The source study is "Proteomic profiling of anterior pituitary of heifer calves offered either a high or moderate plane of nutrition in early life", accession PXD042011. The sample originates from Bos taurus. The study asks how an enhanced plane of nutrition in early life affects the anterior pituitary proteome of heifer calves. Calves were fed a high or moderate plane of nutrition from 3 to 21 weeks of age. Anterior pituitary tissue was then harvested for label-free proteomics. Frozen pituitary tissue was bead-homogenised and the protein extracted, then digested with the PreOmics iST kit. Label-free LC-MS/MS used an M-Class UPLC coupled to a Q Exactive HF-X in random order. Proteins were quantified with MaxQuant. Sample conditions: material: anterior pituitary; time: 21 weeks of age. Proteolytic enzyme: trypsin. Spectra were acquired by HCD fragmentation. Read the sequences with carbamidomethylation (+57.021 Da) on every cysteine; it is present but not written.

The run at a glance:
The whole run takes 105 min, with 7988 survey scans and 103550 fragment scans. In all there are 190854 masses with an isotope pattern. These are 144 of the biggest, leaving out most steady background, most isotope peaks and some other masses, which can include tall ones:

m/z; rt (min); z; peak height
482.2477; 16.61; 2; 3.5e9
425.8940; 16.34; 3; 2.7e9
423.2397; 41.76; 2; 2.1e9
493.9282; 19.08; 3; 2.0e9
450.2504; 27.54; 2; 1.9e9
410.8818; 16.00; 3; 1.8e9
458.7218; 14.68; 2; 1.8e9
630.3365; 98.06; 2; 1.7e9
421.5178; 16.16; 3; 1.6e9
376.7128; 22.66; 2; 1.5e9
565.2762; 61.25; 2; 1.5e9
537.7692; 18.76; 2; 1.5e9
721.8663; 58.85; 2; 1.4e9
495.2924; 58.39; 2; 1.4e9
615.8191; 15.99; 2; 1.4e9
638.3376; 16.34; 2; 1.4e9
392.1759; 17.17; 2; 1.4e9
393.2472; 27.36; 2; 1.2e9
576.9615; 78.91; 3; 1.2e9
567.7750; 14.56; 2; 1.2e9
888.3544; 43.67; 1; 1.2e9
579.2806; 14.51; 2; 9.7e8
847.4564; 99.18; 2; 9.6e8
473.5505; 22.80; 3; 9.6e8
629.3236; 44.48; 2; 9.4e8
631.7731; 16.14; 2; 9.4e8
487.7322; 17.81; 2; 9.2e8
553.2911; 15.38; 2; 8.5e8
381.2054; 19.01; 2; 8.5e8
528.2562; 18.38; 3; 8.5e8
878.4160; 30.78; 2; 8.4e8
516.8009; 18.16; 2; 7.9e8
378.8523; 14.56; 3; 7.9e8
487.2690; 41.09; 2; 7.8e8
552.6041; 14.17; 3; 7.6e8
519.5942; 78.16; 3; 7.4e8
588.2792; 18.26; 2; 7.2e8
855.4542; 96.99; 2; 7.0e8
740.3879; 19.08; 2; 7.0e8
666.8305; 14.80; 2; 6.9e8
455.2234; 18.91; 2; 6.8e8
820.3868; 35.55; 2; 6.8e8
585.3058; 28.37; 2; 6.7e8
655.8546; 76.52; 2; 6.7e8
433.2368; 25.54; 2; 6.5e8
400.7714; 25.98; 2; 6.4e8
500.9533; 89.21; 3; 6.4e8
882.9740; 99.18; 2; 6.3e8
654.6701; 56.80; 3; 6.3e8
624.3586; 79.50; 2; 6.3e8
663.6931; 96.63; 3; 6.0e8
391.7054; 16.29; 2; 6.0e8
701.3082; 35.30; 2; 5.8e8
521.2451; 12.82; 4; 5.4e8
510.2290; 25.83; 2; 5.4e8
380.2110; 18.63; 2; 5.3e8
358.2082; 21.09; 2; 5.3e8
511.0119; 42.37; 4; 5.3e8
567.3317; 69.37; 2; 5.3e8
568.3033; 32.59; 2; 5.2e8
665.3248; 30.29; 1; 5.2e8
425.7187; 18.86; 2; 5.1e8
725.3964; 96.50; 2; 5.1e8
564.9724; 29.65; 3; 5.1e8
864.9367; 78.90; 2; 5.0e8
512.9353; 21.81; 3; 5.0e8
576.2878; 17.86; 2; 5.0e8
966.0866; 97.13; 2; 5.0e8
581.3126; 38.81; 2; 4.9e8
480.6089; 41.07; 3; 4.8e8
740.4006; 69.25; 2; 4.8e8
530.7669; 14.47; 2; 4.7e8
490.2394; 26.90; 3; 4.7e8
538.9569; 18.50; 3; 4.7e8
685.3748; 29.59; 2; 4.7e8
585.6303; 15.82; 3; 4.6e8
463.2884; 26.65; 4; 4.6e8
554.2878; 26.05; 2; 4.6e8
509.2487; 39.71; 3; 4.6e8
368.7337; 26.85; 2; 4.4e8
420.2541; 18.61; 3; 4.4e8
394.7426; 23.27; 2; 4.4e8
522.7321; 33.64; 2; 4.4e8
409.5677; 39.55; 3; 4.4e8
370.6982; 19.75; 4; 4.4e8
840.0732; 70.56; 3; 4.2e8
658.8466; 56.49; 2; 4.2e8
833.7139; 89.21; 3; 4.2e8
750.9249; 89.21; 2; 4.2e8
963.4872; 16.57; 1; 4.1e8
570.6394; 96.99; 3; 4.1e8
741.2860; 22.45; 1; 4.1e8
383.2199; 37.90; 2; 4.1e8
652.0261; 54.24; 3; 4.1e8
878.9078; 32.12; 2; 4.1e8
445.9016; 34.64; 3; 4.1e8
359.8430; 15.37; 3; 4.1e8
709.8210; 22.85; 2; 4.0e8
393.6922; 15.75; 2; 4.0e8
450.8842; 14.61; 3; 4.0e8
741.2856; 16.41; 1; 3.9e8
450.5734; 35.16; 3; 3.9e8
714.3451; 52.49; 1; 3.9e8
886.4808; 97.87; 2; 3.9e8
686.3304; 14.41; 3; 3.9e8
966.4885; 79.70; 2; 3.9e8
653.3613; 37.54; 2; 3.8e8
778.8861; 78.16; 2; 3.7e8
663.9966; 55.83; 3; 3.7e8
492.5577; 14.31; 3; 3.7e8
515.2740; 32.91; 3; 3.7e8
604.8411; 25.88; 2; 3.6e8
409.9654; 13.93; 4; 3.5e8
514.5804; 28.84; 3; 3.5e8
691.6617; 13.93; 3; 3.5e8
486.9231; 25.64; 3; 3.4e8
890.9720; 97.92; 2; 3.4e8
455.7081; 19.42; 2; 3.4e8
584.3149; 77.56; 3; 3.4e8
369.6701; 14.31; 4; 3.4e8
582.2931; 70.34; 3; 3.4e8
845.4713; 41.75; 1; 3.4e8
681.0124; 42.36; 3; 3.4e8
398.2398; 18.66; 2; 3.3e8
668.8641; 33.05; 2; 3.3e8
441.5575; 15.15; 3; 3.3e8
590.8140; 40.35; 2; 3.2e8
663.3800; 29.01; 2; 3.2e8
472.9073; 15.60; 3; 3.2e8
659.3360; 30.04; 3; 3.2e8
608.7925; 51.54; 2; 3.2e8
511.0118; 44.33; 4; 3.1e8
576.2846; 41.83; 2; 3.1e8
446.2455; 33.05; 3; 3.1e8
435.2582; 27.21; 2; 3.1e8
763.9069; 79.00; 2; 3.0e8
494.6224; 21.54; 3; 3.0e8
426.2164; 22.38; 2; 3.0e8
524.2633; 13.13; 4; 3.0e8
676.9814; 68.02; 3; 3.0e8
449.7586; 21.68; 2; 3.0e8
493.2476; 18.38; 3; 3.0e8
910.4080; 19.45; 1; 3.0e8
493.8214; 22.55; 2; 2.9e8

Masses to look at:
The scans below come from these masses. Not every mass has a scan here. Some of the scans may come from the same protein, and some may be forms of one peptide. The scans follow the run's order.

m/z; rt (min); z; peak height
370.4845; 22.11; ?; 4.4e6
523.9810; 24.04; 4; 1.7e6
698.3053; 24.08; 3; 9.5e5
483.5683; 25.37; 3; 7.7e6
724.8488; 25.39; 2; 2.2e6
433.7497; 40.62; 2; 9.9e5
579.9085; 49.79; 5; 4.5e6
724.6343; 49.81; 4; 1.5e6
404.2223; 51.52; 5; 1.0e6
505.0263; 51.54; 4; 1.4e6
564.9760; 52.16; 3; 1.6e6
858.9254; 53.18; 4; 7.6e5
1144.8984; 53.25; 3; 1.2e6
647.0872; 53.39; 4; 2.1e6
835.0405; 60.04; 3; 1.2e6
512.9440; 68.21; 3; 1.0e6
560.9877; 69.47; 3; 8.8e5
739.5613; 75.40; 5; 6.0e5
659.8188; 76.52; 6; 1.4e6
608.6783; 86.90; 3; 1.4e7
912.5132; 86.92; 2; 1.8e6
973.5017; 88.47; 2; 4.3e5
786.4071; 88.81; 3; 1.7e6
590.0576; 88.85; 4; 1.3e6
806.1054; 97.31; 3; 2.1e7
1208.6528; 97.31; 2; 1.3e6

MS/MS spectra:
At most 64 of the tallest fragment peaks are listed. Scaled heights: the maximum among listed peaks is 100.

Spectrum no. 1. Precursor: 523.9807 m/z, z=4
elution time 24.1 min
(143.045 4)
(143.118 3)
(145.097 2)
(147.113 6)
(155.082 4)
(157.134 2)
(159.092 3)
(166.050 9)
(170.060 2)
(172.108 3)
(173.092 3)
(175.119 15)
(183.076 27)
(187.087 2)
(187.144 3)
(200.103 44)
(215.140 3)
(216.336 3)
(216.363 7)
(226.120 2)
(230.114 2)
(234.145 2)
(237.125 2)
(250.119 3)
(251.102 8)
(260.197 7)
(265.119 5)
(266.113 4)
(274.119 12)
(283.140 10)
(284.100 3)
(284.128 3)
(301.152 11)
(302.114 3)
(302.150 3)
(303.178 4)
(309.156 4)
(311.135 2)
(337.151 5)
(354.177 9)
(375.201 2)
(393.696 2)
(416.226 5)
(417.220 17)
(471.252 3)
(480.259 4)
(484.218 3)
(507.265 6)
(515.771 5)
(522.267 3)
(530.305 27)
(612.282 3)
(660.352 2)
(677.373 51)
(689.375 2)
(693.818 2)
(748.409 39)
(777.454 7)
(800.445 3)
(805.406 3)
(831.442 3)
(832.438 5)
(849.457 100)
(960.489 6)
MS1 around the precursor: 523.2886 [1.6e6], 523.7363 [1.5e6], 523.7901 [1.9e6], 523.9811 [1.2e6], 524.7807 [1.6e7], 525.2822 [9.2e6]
Best candidate: DWQNYYYHHPQDRDR
Assignment confidence: strong
Competing matches: none close
Protein: Heterogeneous nuclear ribonucleoprotein U-like protein 2 (HNRNPUL2, E1BNQ9)
Labelled peaks:
* 175.12 = y1
* 274.12 = a2
* 612.28 = y9²⁺
* 284.10 = b2-H2O
* 159.09 = imm. W
* 302.11 = b2
* 393.70 = y6²⁺
* 693.82 = y10²⁺
Probable second peptide in the scan: AQTAFLNQR/2 at m/z 524.78, with b2 200.10, b3 301.15, y2 303.18, y3 417.22, y4 530.31, y5 677.37, y6 748.41, y7 849.46

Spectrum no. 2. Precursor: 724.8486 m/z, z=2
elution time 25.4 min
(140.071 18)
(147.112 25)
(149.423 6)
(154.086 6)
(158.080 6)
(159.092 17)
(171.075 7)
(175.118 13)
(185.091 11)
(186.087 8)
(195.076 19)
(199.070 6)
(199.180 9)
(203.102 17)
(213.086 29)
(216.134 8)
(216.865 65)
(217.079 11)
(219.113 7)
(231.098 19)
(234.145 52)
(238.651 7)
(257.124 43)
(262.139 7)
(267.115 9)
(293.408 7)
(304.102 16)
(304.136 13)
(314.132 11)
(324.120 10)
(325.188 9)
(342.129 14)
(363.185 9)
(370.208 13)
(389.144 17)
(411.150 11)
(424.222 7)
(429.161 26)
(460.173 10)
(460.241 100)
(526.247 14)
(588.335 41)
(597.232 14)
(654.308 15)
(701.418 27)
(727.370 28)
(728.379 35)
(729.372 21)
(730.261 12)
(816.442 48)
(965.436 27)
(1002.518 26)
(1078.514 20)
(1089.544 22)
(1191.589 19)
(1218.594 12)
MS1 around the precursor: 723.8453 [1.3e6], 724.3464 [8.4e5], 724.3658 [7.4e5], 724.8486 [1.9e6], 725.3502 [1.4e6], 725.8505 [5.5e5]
Best candidate: ETESWDIKPESK
Assignment confidence: very strong
Competing matches: none close
Protein: Aspartyl aminopeptidase (DNPEP, Q2HJH1)
Labelled peaks:
* 460.24 = y4
* 234.15 = y2
* 816.44 = y7
* 588.34 = y5
* 213.09 = b2-H2O
* 701.42 = y6
* 1002.52 = y8
* 429.16 = b4-H2O
* 147.11 = y1
* 1089.54 = y9
* 231.10 = b2
* 203.10 = a2
* 389.14 = int(SWD)
* 159.09 = imm. W
* 342.13 = b3-H2O
* 730.26 = b6-H2O
* 1218.59 = y10
* 314.13 = int(PES)
* 217.08 = int(ES)
* 363.19 = y3
* 216.13 = y2-H2O
* 199.07 = int(ES-H2O)

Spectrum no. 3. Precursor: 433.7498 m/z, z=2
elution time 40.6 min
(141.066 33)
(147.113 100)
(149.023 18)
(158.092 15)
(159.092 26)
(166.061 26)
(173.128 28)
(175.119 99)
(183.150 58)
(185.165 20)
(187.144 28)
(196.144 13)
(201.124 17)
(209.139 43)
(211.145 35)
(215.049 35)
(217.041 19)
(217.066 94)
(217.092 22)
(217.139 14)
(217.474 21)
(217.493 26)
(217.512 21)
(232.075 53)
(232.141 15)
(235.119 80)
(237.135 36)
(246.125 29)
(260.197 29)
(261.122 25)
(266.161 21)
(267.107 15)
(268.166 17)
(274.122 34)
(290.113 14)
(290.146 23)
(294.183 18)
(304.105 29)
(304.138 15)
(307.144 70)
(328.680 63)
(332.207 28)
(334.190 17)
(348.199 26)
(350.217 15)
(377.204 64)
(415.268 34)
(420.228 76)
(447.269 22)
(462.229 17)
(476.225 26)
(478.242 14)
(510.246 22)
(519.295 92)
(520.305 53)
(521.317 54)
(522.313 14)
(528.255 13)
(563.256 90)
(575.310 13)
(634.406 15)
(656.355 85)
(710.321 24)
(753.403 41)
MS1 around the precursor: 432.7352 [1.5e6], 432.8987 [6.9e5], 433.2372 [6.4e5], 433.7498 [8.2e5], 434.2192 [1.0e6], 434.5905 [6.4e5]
Best candidate: LPHVLCK
Assignment confidence: very strong
Competing matches: none close
Protein: Heterogeneous nuclear ribonucleoprotein U-like protein 2 (HNRNPUL2, E1BNQ9)
Labelled peaks:
* 147.11 = y1
* 519.30 = y4
* 656.36 = y5
* 420.23 = y3
* 307.14 = y2
* 377.20 = y6²⁺
* 328.68 = y5²⁺
* 183.15 = a2
* 753.40 = y6
* 211.15 = b2
* 348.20 = b3
* 447.27 = b4
* 510.25 = int(HVLC)
* 334.19 = int(PHV)
* 350.22 = int(HVL)
* 290.11 = y2-NH3

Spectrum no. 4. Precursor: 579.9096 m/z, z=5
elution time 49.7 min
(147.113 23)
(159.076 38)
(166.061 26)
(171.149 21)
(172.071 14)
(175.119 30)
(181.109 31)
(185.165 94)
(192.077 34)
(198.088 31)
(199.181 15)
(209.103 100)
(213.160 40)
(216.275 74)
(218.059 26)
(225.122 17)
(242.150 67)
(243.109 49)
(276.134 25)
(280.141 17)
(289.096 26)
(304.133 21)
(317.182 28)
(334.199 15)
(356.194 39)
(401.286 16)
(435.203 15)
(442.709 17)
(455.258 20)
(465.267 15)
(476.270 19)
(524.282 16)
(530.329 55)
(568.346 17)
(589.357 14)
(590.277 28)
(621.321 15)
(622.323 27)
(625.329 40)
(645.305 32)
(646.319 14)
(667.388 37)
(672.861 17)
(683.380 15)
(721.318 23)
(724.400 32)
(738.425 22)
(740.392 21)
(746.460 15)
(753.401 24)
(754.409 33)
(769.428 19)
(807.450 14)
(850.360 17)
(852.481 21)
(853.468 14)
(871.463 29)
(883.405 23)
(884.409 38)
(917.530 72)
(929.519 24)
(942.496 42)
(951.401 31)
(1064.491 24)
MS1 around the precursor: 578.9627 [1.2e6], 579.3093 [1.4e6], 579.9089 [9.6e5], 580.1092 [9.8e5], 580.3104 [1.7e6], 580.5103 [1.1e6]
Best candidate: AHAHLDTGRREPWLLPSQYHEIIR
Assignment confidence: strong
Competing matches: none close
Protein: Neutral alpha-glucosidase AB (GANAB, F1N6Y1)
Labelled peaks:
* 209.10 = b2
* 530.33 = y4
* 667.39 = y5
* 645.31 = b6
* 181.11 = a2
* 175.12 = y1
* 280.14 = b3
* 401.29 = y3
* 334.20 = y5²⁺

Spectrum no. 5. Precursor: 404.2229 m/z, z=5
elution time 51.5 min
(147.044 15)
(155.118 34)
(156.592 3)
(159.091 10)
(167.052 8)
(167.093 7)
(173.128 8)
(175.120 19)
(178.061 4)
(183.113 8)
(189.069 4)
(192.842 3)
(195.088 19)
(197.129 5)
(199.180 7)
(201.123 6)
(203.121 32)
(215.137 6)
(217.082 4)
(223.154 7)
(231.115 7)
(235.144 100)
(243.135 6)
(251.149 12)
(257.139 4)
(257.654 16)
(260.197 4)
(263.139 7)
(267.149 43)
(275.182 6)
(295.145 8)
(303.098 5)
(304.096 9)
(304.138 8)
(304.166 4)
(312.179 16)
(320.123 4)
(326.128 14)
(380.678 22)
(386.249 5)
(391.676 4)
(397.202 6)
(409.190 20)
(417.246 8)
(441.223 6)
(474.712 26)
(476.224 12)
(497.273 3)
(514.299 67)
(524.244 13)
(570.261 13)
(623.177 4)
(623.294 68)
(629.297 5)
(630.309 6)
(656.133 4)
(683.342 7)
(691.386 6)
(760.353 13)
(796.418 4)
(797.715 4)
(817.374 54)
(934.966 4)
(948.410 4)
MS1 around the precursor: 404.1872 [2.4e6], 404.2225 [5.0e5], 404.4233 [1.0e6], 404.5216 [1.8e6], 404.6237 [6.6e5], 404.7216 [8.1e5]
Best candidate: RTKDELEVIHLIEEHR
Assignment confidence: strong
Competing matches: none close
Protein: RNA-binding protein RO60 (RO60, F1MIZ7)
Labelled peaks:
* 175.12 = y1
* 312.18 = y2
* 570.26 = y4
* 683.34 = y5
* 441.22 = y3
* 630.31 = b5
* 386.25 = b3
* 796.42 = y6
* 156.59 = y2²⁺

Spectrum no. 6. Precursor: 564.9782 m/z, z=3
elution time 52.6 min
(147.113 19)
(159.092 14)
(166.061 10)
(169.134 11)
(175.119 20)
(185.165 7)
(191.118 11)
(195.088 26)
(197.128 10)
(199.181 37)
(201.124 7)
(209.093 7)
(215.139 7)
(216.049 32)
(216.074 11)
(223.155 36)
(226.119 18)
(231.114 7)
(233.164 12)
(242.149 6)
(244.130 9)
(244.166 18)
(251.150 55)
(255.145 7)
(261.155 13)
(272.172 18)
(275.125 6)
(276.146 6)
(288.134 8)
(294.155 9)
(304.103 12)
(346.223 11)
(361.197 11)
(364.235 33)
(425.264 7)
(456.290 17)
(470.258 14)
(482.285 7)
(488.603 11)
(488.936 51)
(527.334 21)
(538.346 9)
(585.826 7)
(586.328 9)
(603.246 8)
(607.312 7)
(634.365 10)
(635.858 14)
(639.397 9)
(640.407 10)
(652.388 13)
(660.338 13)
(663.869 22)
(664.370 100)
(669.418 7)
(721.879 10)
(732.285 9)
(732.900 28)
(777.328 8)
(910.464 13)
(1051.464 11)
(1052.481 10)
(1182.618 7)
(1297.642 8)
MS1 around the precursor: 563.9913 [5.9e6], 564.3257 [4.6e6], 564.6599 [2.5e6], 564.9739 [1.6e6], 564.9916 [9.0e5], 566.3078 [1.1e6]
Best candidate: KPGVNVASDWTIHLR
Assignment confidence: strong
Competing matches: none close
Protein: Neutral alpha-glucosidase AB (GANAB, F1N6Y1)
Labelled peaks:
* 364.24 = b4-H2O
* 175.12 = y1
* 159.09 = imm. W
* 639.40 = y5
* 538.35 = y4
* 425.26 = y3

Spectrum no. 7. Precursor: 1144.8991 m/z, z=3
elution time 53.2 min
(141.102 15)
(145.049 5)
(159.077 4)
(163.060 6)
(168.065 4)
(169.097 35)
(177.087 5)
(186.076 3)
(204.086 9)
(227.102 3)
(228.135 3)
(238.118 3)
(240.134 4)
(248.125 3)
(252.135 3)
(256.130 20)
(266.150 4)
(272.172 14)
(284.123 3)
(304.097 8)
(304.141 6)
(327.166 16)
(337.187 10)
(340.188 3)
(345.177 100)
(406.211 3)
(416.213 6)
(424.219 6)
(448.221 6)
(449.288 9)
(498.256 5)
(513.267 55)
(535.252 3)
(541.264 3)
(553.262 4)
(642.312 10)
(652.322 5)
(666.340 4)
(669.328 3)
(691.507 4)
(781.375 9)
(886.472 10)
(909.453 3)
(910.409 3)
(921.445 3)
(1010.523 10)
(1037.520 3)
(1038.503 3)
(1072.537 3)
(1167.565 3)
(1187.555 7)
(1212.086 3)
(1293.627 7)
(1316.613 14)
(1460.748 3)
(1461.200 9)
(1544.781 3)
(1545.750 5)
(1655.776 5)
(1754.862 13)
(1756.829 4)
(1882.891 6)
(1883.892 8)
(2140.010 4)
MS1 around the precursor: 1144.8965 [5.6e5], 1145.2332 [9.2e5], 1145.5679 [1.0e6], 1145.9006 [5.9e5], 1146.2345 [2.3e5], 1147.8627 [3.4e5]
Best candidate: VLVHPPQDGEDEPELVQKEPGEPTAVEPAPASA
Assignment confidence: very strong
Competing matches: none close
Protein: ATP-dependent Clp protease proteolytic subunit, mitochondrial (CLPP, Q2KHU4)
Labelled peaks:
* 345.18 = y4
* 513.27 = y6
* 169.10 = int(PA)
* 256.13 = int(PAS)
* 327.17 = y4-H2O
* 141.10 = int(PA-CO)
* 1316.61 = b12
* 1754.86 = b16
* 886.47 = b8
* 337.19 = int(PAPA)
* 1010.52 = y11
* 642.31 = y7
* 449.29 = b4
* 1883.89 = b17 M+1
* 1187.56 = b11
* 1293.63 = y14
* 416.21 = y5
* 1882.89 = b17
* 424.22 = int(PAPAS)
* 177.09 = y2
* 498.26 = int(PTAVE)
* 1655.78 = b15
* 240.13 = int(APA)
* 159.08 = y2-H2O
* 266.15 = int(PAP)
* 553.26 = int(PGEPTA)
* 248.13 = y3
* 340.19 = int(PEL)
* 1072.54 = b10
* 227.10 = int(EP)
* 228.14 = int(VQ)
* 1544.78 = b29²⁺
* 284.12 = int(EPG)
* 1212.09 = b22²⁺
* 238.12 = int(PAS-H2O)

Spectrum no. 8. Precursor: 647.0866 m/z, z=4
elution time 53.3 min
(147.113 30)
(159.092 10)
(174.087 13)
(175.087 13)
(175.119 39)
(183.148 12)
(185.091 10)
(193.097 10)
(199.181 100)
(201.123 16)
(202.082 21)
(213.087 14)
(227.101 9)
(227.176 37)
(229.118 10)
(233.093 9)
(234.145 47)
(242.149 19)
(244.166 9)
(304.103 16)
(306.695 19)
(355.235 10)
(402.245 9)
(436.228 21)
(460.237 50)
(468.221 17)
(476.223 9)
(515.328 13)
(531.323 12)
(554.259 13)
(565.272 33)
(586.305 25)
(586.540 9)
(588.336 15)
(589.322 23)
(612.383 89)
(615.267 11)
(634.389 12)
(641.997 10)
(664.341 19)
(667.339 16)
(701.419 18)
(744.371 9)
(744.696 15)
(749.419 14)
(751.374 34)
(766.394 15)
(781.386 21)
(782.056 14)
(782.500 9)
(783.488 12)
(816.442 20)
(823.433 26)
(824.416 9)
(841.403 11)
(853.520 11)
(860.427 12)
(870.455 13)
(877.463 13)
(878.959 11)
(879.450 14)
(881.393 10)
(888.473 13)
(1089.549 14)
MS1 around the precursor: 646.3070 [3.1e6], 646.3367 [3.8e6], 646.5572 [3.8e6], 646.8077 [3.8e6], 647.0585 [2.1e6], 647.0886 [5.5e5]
Against scan 2, the neutral mass is about 1136.63 Da heavier. Shared peaks include that scan's y1, y2, y4, y5, y6, y7 and y9.
Best candidate: LLQAGFHELKETESWDIKPESK
Assignment confidence: strong
Competing matches: none close
Protein: Aspartyl aminopeptidase (DNPEP, Q2HJH1)
Labelled peaks:
* 199.18 = a2
* 460.24 = y4
* 234.15 = y2
* 227.18 = b2
* 147.11 = y1
* 816.44 = y7
* 701.42 = y6
* 588.34 = y5
* 749.42 = b7-H2O
* 1089.55 = y9
* 159.09 = imm. W
* 355.24 = b3
* 744.37 = y19³⁺

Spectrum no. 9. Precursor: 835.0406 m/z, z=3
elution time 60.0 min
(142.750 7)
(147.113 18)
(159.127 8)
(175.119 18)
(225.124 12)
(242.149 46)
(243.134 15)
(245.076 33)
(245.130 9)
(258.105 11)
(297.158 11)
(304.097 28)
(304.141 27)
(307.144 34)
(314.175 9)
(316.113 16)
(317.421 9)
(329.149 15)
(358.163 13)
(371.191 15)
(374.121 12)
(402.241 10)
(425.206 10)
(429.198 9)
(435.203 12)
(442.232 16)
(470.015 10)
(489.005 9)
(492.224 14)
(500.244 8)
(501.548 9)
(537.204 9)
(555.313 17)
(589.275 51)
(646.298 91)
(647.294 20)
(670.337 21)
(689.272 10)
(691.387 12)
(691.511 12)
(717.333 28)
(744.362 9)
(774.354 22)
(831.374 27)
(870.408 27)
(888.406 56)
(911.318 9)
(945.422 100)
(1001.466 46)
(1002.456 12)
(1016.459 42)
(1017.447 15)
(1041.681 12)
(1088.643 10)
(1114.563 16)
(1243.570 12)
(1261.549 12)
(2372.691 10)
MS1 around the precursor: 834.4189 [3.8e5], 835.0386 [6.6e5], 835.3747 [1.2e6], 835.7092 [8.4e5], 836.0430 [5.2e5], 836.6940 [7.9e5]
Best candidate: LQEALDAEMLEDEAGGGGAGPGGACK
Assignment confidence: very strong
Competing matches: none close
Protein: Heterogeneous nuclear ribonucleoprotein U-like protein 2 (HNRNPUL2, E1BNQ9)
Labelled peaks:
* 945.42 = y12
* 646.30 = y7
* 888.41 = y11
* 589.28 = y6
* 1001.47 = b9
* 242.15 = b2
* 1016.46 = y13
* 307.14 = y2
* 245.08 = int(ED)
* 717.33 = y8
* 831.37 = y10
* 870.41 = b8
* 774.35 = y9
* 670.34 = b6
* 147.11 = y1
* 555.31 = b5
* 1114.56 = b10
* 316.11 = int(DAE)
* 442.23 = b4
* 329.15 = int(QEA)
* 371.19 = b3
* 243.13 = int(LE)
* 492.22 = y5
* 358.16 = int(LED)
* 225.12 = b2-NH3
* 435.20 = y4
* 1243.57 = b11
* 374.12 = int(EDE)
* 425.21 = b4-NH3
* 429.20 = int(EALD)
* 245.13 = int(ML)

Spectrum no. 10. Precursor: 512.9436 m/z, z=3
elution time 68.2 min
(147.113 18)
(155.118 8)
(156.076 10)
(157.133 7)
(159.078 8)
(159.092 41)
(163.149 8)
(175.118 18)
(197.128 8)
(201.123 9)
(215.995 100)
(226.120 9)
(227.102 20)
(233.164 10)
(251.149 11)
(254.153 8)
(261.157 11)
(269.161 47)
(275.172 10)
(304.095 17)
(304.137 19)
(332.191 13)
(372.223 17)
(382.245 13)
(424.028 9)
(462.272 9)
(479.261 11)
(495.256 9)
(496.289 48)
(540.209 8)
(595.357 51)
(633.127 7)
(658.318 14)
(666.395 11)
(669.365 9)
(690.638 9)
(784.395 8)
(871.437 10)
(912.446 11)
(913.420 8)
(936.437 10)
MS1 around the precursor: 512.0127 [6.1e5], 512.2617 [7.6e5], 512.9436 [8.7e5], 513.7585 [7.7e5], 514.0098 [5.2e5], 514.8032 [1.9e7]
Best candidate: KPGVNVASDWTIHL
Assignment confidence: very strong
Competing matches: none close
Protein: Neutral alpha-glucosidase AB (GANAB, F1N6Y1)
Labelled peaks:
* 595.36 = b6
* 496.29 = b5
* 269.16 = y2
* 159.09 = imm. W
* 382.25 = b4
* 666.40 = b7
* 251.15 = y2-H2O
* 479.26 = b5-NH3
* 871.44 = y7
* 669.37 = y5
* 784.40 = y6

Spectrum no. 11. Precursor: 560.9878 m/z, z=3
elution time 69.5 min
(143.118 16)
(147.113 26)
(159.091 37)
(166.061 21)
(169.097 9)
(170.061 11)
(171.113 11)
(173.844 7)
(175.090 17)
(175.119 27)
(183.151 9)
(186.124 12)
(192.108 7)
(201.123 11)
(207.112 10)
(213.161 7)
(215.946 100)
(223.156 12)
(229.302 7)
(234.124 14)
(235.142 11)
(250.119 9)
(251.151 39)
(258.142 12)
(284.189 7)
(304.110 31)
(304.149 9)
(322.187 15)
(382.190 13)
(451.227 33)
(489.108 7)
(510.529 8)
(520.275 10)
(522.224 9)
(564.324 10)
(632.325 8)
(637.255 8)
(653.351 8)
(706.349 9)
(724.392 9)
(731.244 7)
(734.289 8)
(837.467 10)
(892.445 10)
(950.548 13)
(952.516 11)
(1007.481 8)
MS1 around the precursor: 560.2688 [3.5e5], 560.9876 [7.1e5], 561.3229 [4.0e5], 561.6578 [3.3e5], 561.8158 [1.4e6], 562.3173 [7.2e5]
Best candidate: IHPFHVLIALETYK
Assignment confidence: very strong
Competing matches: none close
Protein: RNA-binding protein RO60 (RO60, F1MIZ7)
Labelled peaks:
* 251.15 = b2
* 147.11 = y1
* 950.55 = y8
* 223.16 = a2
* 837.47 = y7
* 724.39 = y6
* 632.33 = b5
* 653.35 = y5

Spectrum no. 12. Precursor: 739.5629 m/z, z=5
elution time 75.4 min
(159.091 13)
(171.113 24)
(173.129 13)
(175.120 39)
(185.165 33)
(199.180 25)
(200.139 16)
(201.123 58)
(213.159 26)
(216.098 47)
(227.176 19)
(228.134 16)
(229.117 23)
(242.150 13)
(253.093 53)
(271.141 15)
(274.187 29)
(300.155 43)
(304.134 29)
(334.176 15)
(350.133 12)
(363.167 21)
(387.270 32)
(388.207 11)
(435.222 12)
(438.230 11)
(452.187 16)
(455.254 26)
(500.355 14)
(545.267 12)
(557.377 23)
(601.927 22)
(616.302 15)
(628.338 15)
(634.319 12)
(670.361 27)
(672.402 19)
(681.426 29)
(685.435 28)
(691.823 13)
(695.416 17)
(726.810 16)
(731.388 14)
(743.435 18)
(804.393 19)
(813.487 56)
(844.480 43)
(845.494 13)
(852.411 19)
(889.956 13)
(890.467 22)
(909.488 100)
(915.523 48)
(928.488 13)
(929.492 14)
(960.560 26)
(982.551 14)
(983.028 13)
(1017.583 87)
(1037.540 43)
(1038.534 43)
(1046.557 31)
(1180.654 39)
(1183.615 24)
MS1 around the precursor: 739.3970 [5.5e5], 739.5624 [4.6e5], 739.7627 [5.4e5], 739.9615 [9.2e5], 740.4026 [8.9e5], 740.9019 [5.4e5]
Best candidate: DAQHYGGWEHRDVHNIYGLYVHMATADGLVLR
Assignment confidence: strong
Competing matches: none close
Protein: Neutral alpha-glucosidase AB (GANAB, F1N6Y1)
Labelled peaks:
* 915.52 = y9
* 844.48 = y8
* 175.12 = y1
* 387.27 = y3
* 1046.56 = y10
* 1183.62 = y11
* 557.38 = y5
* 672.40 = y6
* 743.44 = y7
* 452.19 = b4
* 726.81 = b12²⁺
* 334.18 = int(IYG)
* 500.36 = y4
* 159.09 = imm. W
* 889.96 = y16²⁺
Probable second peptide in the scan: LGEYGFQNALIVR/2 at m/z 740.40, with b2 171.11, y2 274.19, b3 300.16, y6 685.44, y7 813.49, y8 960.56, y9 1017.58

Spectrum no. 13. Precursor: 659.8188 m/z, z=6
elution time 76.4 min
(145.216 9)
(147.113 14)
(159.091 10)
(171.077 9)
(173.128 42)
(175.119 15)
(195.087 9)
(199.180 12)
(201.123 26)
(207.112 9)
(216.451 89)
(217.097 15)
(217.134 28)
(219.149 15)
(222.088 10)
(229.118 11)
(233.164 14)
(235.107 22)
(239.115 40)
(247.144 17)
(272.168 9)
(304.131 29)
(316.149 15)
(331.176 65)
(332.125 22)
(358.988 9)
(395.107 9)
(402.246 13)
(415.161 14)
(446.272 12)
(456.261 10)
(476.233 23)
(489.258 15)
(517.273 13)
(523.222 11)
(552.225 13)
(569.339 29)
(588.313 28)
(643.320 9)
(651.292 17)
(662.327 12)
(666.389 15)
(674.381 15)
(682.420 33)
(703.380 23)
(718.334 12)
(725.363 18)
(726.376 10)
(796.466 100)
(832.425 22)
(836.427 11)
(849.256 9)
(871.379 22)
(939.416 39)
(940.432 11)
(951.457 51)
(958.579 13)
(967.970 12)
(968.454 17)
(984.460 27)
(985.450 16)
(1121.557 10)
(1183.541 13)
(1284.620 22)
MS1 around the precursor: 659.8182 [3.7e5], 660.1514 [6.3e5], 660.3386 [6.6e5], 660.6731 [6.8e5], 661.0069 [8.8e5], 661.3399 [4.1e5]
Best candidate: THSDSKPYGPTSVSLDFSLPGMEHVYGIPEHADNLR
Assignment confidence: strong
Competing matches: none close
Protein: Neutral alpha-glucosidase AB (GANAB, F1N6Y1)
Labelled peaks:
* 951.46 = y8
* 239.12 = b2
* 588.31 = y5
* 476.23 = y8²⁺
* 1284.62 = y11
* 725.36 = y6
* 175.12 = y1
* 402.25 = y3
* 517.27 = y4
* 967.97 = y17²⁺
* 1121.56 = y10

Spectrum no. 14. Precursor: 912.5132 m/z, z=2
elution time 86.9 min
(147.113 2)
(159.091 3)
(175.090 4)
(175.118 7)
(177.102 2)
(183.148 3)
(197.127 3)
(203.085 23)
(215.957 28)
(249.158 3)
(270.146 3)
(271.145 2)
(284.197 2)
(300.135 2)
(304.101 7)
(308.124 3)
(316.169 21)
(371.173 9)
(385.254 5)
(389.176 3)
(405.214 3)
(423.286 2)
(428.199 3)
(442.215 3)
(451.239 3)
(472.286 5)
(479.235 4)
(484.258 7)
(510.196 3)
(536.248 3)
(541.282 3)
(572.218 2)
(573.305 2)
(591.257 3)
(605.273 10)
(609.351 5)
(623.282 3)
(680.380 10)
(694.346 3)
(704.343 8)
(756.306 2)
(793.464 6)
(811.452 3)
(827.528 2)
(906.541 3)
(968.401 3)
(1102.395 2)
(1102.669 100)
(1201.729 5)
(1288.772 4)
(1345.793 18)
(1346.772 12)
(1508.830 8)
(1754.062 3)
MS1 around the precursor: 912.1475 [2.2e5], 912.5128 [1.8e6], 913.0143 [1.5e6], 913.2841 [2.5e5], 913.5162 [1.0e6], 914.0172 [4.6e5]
Best candidate: MALYGSVPVLLAHSPLR
Assignment confidence: very strong
Competing matches: none close
Protein: Neutral alpha-glucosidase AB (GANAB, F1N6Y1)
Labelled peaks:
* 1102.67 = y10
* 203.09 = b2
* 316.17 = b3
* 1345.79 = y13
* 605.27 = b6-H2O
* 680.38 = y6
* 1508.83 = y14
* 704.34 = b7-H2O
* 175.12 = y1
* 793.46 = y7
* 472.29 = y4
* 385.25 = y3
* 609.35 = y5
* 1201.73 = y11
* 1288.77 = y12
* 175.09 = a2
* 479.24 = b4
* 451.24 = a4
* 906.54 = y8
* 623.28 = b6
* 308.12 = int(YGS)
* 405.21 = int(ALYG)
* 197.13 = int(VP)
* 536.25 = b5

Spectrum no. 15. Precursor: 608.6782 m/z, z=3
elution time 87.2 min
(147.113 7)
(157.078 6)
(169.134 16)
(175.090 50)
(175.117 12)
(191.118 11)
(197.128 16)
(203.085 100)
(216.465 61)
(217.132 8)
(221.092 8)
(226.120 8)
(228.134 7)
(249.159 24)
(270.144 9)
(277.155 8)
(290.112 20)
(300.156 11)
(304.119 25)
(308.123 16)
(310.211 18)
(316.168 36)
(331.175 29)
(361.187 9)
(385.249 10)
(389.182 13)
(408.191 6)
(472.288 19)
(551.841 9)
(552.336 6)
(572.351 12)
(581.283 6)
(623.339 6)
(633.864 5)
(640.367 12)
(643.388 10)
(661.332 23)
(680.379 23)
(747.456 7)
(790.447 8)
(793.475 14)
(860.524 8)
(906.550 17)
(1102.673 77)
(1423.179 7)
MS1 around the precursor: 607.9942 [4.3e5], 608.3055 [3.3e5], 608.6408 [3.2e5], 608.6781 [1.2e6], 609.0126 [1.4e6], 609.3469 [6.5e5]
Same neutral mass as scan 14, in a different charge state and at about the same time. Shared peaks include that scan's b3, y1, y3, y4, y6, y7, y8 and y10.
Best candidate: MALYGSVPVLLAHSPLR
Assignment confidence: very strong
Competing matches: none close
Protein: Neutral alpha-glucosidase AB (GANAB, F1N6Y1)
Labelled peaks:
* 203.09 = b2
* 1102.67 = y10
* 175.09 = a2
* 316.17 = b3
* 249.16 = int(LY-CO)
* 680.38 = y6
* 290.11 = int(YGS-H2O)
* 472.29 = y4
* 310.21 = int(PVL)
* 906.55 = y8
* 308.12 = int(YGS)
* 197.13 = int(VP)
* 169.13 = int(VP-CO)
* 793.48 = y7
* 175.12 = y1
* 385.25 = y3
* 551.84 = y10²⁺
* 221.09 = int(YG)
* 277.16 = int(LY)
* 228.13 = y4-NH3²⁺

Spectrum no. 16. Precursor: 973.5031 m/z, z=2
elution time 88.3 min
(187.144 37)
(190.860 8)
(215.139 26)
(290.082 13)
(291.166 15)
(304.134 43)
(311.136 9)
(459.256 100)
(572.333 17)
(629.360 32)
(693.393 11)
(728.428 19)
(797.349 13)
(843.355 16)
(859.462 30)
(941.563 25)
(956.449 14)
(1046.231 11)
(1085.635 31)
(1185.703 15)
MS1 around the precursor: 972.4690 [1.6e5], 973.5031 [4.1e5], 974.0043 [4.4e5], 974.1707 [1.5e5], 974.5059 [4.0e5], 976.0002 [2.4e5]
Best candidate: TIEECEVILMVGLPASGK
Assignment confidence: strong
Competing matches: none close
Protein: Heterogeneous nuclear ribonucleoprotein U-like protein 2 (HNRNPUL2, E1BNQ9)
Labelled peaks:
* 459.26 = y5
* 187.14 = a2
* 629.36 = y7
* 1085.64 = y11
* 859.46 = y9
* 215.14 = b2
* 728.43 = y8
* 572.33 = y6
* 843.36 = b7-H2O
* 291.17 = y3
* 956.45 = b8-H2O
* 290.08 = int(EC)

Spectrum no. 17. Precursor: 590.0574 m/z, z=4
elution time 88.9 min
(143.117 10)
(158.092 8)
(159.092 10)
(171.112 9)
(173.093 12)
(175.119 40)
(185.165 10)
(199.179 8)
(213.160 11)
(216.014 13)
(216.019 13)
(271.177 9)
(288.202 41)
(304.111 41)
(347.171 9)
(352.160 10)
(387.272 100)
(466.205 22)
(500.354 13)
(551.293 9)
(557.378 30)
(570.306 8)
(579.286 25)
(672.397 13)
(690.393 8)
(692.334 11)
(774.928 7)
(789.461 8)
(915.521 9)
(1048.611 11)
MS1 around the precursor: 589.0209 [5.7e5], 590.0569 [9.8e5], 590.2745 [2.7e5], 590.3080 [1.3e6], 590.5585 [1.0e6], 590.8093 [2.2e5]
Against scan 12, this peptide measures about 1336.58 Da lighter. Recurring here: that scan's y1, y3, y4, y5, y6 and y9.
Best candidate: DVHNIYGLYVHMATADGLVLR
Assignment confidence: very strong
Competing matches: none close
Protein: Neutral alpha-glucosidase AB (GANAB, F1N6Y1)
Labelled peaks:
* 387.27 = y3
* 288.20 = y2
* 175.12 = y1
* 557.38 = y5
* 579.29 = b5
* 466.21 = b4
* 500.35 = y4
* 672.40 = y6
* 173.09 = int(AT)
* 213.16 = int(LV)
* 352.16 = b3
* 143.12 = int(GL-CO)
* 185.17 = int(LV-CO)
* 551.29 = a5
* 915.52 = y9
* 171.11 = int(GL)
* 271.18 = y2-NH3
* 158.09 = y1-NH3

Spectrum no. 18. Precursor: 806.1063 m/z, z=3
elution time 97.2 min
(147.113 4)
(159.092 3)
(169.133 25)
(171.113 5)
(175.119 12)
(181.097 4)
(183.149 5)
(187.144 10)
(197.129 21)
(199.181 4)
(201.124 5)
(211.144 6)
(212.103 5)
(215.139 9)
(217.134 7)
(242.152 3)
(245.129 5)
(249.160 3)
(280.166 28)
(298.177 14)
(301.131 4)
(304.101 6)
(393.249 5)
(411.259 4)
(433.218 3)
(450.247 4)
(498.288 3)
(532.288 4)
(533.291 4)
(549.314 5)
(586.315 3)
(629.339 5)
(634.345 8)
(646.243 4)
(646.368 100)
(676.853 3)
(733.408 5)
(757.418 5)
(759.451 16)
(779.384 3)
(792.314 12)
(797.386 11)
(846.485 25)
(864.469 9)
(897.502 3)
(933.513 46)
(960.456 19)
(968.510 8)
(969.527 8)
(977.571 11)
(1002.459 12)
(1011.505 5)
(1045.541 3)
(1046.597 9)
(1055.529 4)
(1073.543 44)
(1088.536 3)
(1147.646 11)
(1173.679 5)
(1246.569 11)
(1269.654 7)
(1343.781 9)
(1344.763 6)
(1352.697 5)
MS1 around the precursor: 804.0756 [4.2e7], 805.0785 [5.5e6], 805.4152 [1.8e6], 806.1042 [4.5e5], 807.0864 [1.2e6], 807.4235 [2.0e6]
Best candidate: YHGPQTLYLPVTLSSIPVFQR
Assignment confidence: very strong
Competing matches: none close
Protein: Neutral alpha-glucosidase AB (GANAB, F1N6Y1)
Labelled peaks:
* 646.37 = y5
* 933.51 = y8
* 1073.54 = b9
* 280.17 = int(PVT-H2O)
* 846.49 = y7
* 169.13 = int(PV-CO)
* 197.13 = int(PV)
* 960.46 = b8
* 759.45 = y6
* 298.18 = int(PVT)
* 175.12 = y1
* 797.39 = b7
* 1147.65 = y10
* 187.14 = int(TL-CO)
* 1046.60 = y9
* 1343.78 = y12
* 215.14 = int(TL)
* 1269.65 = b11
* 211.14 = int(LP)
* 629.34 = y5-NH3
* 183.15 = int(LP-CO)
* 201.12 = int(VT)
* 549.31 = y4
* 1352.70 = b12-H2O
* 301.13 = b2
* 450.25 = y3
* 1055.53 = b9-H2O
* 411.26 = int(LPVT)
* 532.29 = y4-NH3
* 433.22 = y3-NH3
* 779.38 = b7-H2O
* 1045.54 = a9
* 676.85 = b12-H2O²⁺

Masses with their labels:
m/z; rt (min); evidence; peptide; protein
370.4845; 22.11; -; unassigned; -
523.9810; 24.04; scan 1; DWQNYYYHHPQDRDR; HNRNPUL2
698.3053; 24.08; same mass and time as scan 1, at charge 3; DWQNYYYHHPQDRDR; HNRNPUL2
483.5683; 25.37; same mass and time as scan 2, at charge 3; ETESWDIKPESK; DNPEP
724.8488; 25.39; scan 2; ETESWDIKPESK; DNPEP
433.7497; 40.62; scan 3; LPHVLCK; HNRNPUL2
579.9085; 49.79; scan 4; AHAHLDTGRREPWLLPSQYHEIIR; GANAB
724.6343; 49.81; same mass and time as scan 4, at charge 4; AHAHLDTGRREPWLLPSQYHEIIR; GANAB
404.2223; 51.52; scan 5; RTKDELEVIHLIEEHR; RO60
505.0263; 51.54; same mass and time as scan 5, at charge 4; RTKDELEVIHLIEEHR; RO60
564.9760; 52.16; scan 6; KPGVNVASDWTIHLR; GANAB
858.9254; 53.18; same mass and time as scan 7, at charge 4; VLVHPPQDGEDEPELVQKEPGEPTAVEPAPASA; CLPP
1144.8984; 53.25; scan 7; VLVHPPQDGEDEPELVQKEPGEPTAVEPAPASA; CLPP
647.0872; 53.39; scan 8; LLQAGFHELKETESWDIKPESK; DNPEP
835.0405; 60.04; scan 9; LQEALDAEMLEDEAGGGGAGPGGACK; HNRNPUL2
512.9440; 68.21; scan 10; KPGVNVASDWTIHL; GANAB
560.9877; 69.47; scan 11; IHPFHVLIALETYK; RO60
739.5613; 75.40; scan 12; DAQHYGGWEHRDVHNIYGLYVHMATADGLVLR; GANAB
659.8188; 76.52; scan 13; THSDSKPYGPTSVSLDFSLPGMEHVYGIPEHADNLR; GANAB
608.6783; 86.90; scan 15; MALYGSVPVLLAHSPLR; GANAB
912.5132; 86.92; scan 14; MALYGSVPVLLAHSPLR; GANAB
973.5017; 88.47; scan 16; TIEECEVILMVGLPASGK; HNRNPUL2
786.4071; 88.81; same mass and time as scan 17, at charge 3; DVHNIYGLYVHMATADGLVLR; GANAB
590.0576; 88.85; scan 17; DVHNIYGLYVHMATADGLVLR; GANAB
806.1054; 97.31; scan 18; YHGPQTLYLPVTLSSIPVFQR; GANAB
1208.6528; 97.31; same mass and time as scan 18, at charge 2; YHGPQTLYLPVTLSSIPVFQR; GANAB

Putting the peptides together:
- Scans 1, 3, 9 and 16: 4 peptides of Heterogeneous nuclear ribonucleoprotein U-like protein 2 (HNRNPUL2, E1BNQ9). These scans cover residues 33-58, 401-407, 449-466 and 723-737 of its 749 residues.
- Scans 2 and 8: 2 peptides of Aspartyl aminopeptidase (DNPEP, Q2HJH1). These scans cover residues 38-59 of its 471 residues.
- Scans 4, 6, 10, 12, 13, 14, 15, 17 and 18: 8 peptides of Neutral alpha-glucosidase AB (GANAB, F1N6Y1). These scans cover residues 254-289, 315-331, 581-612, 697-720, 807-827 and 952-966 of its 966 residues.
- Scans 5 and 11: 2 peptides of RNA-binding protein RO60 (RO60, F1MIZ7). These scans cover residues 555-570 and 637-650 of its 856 residues.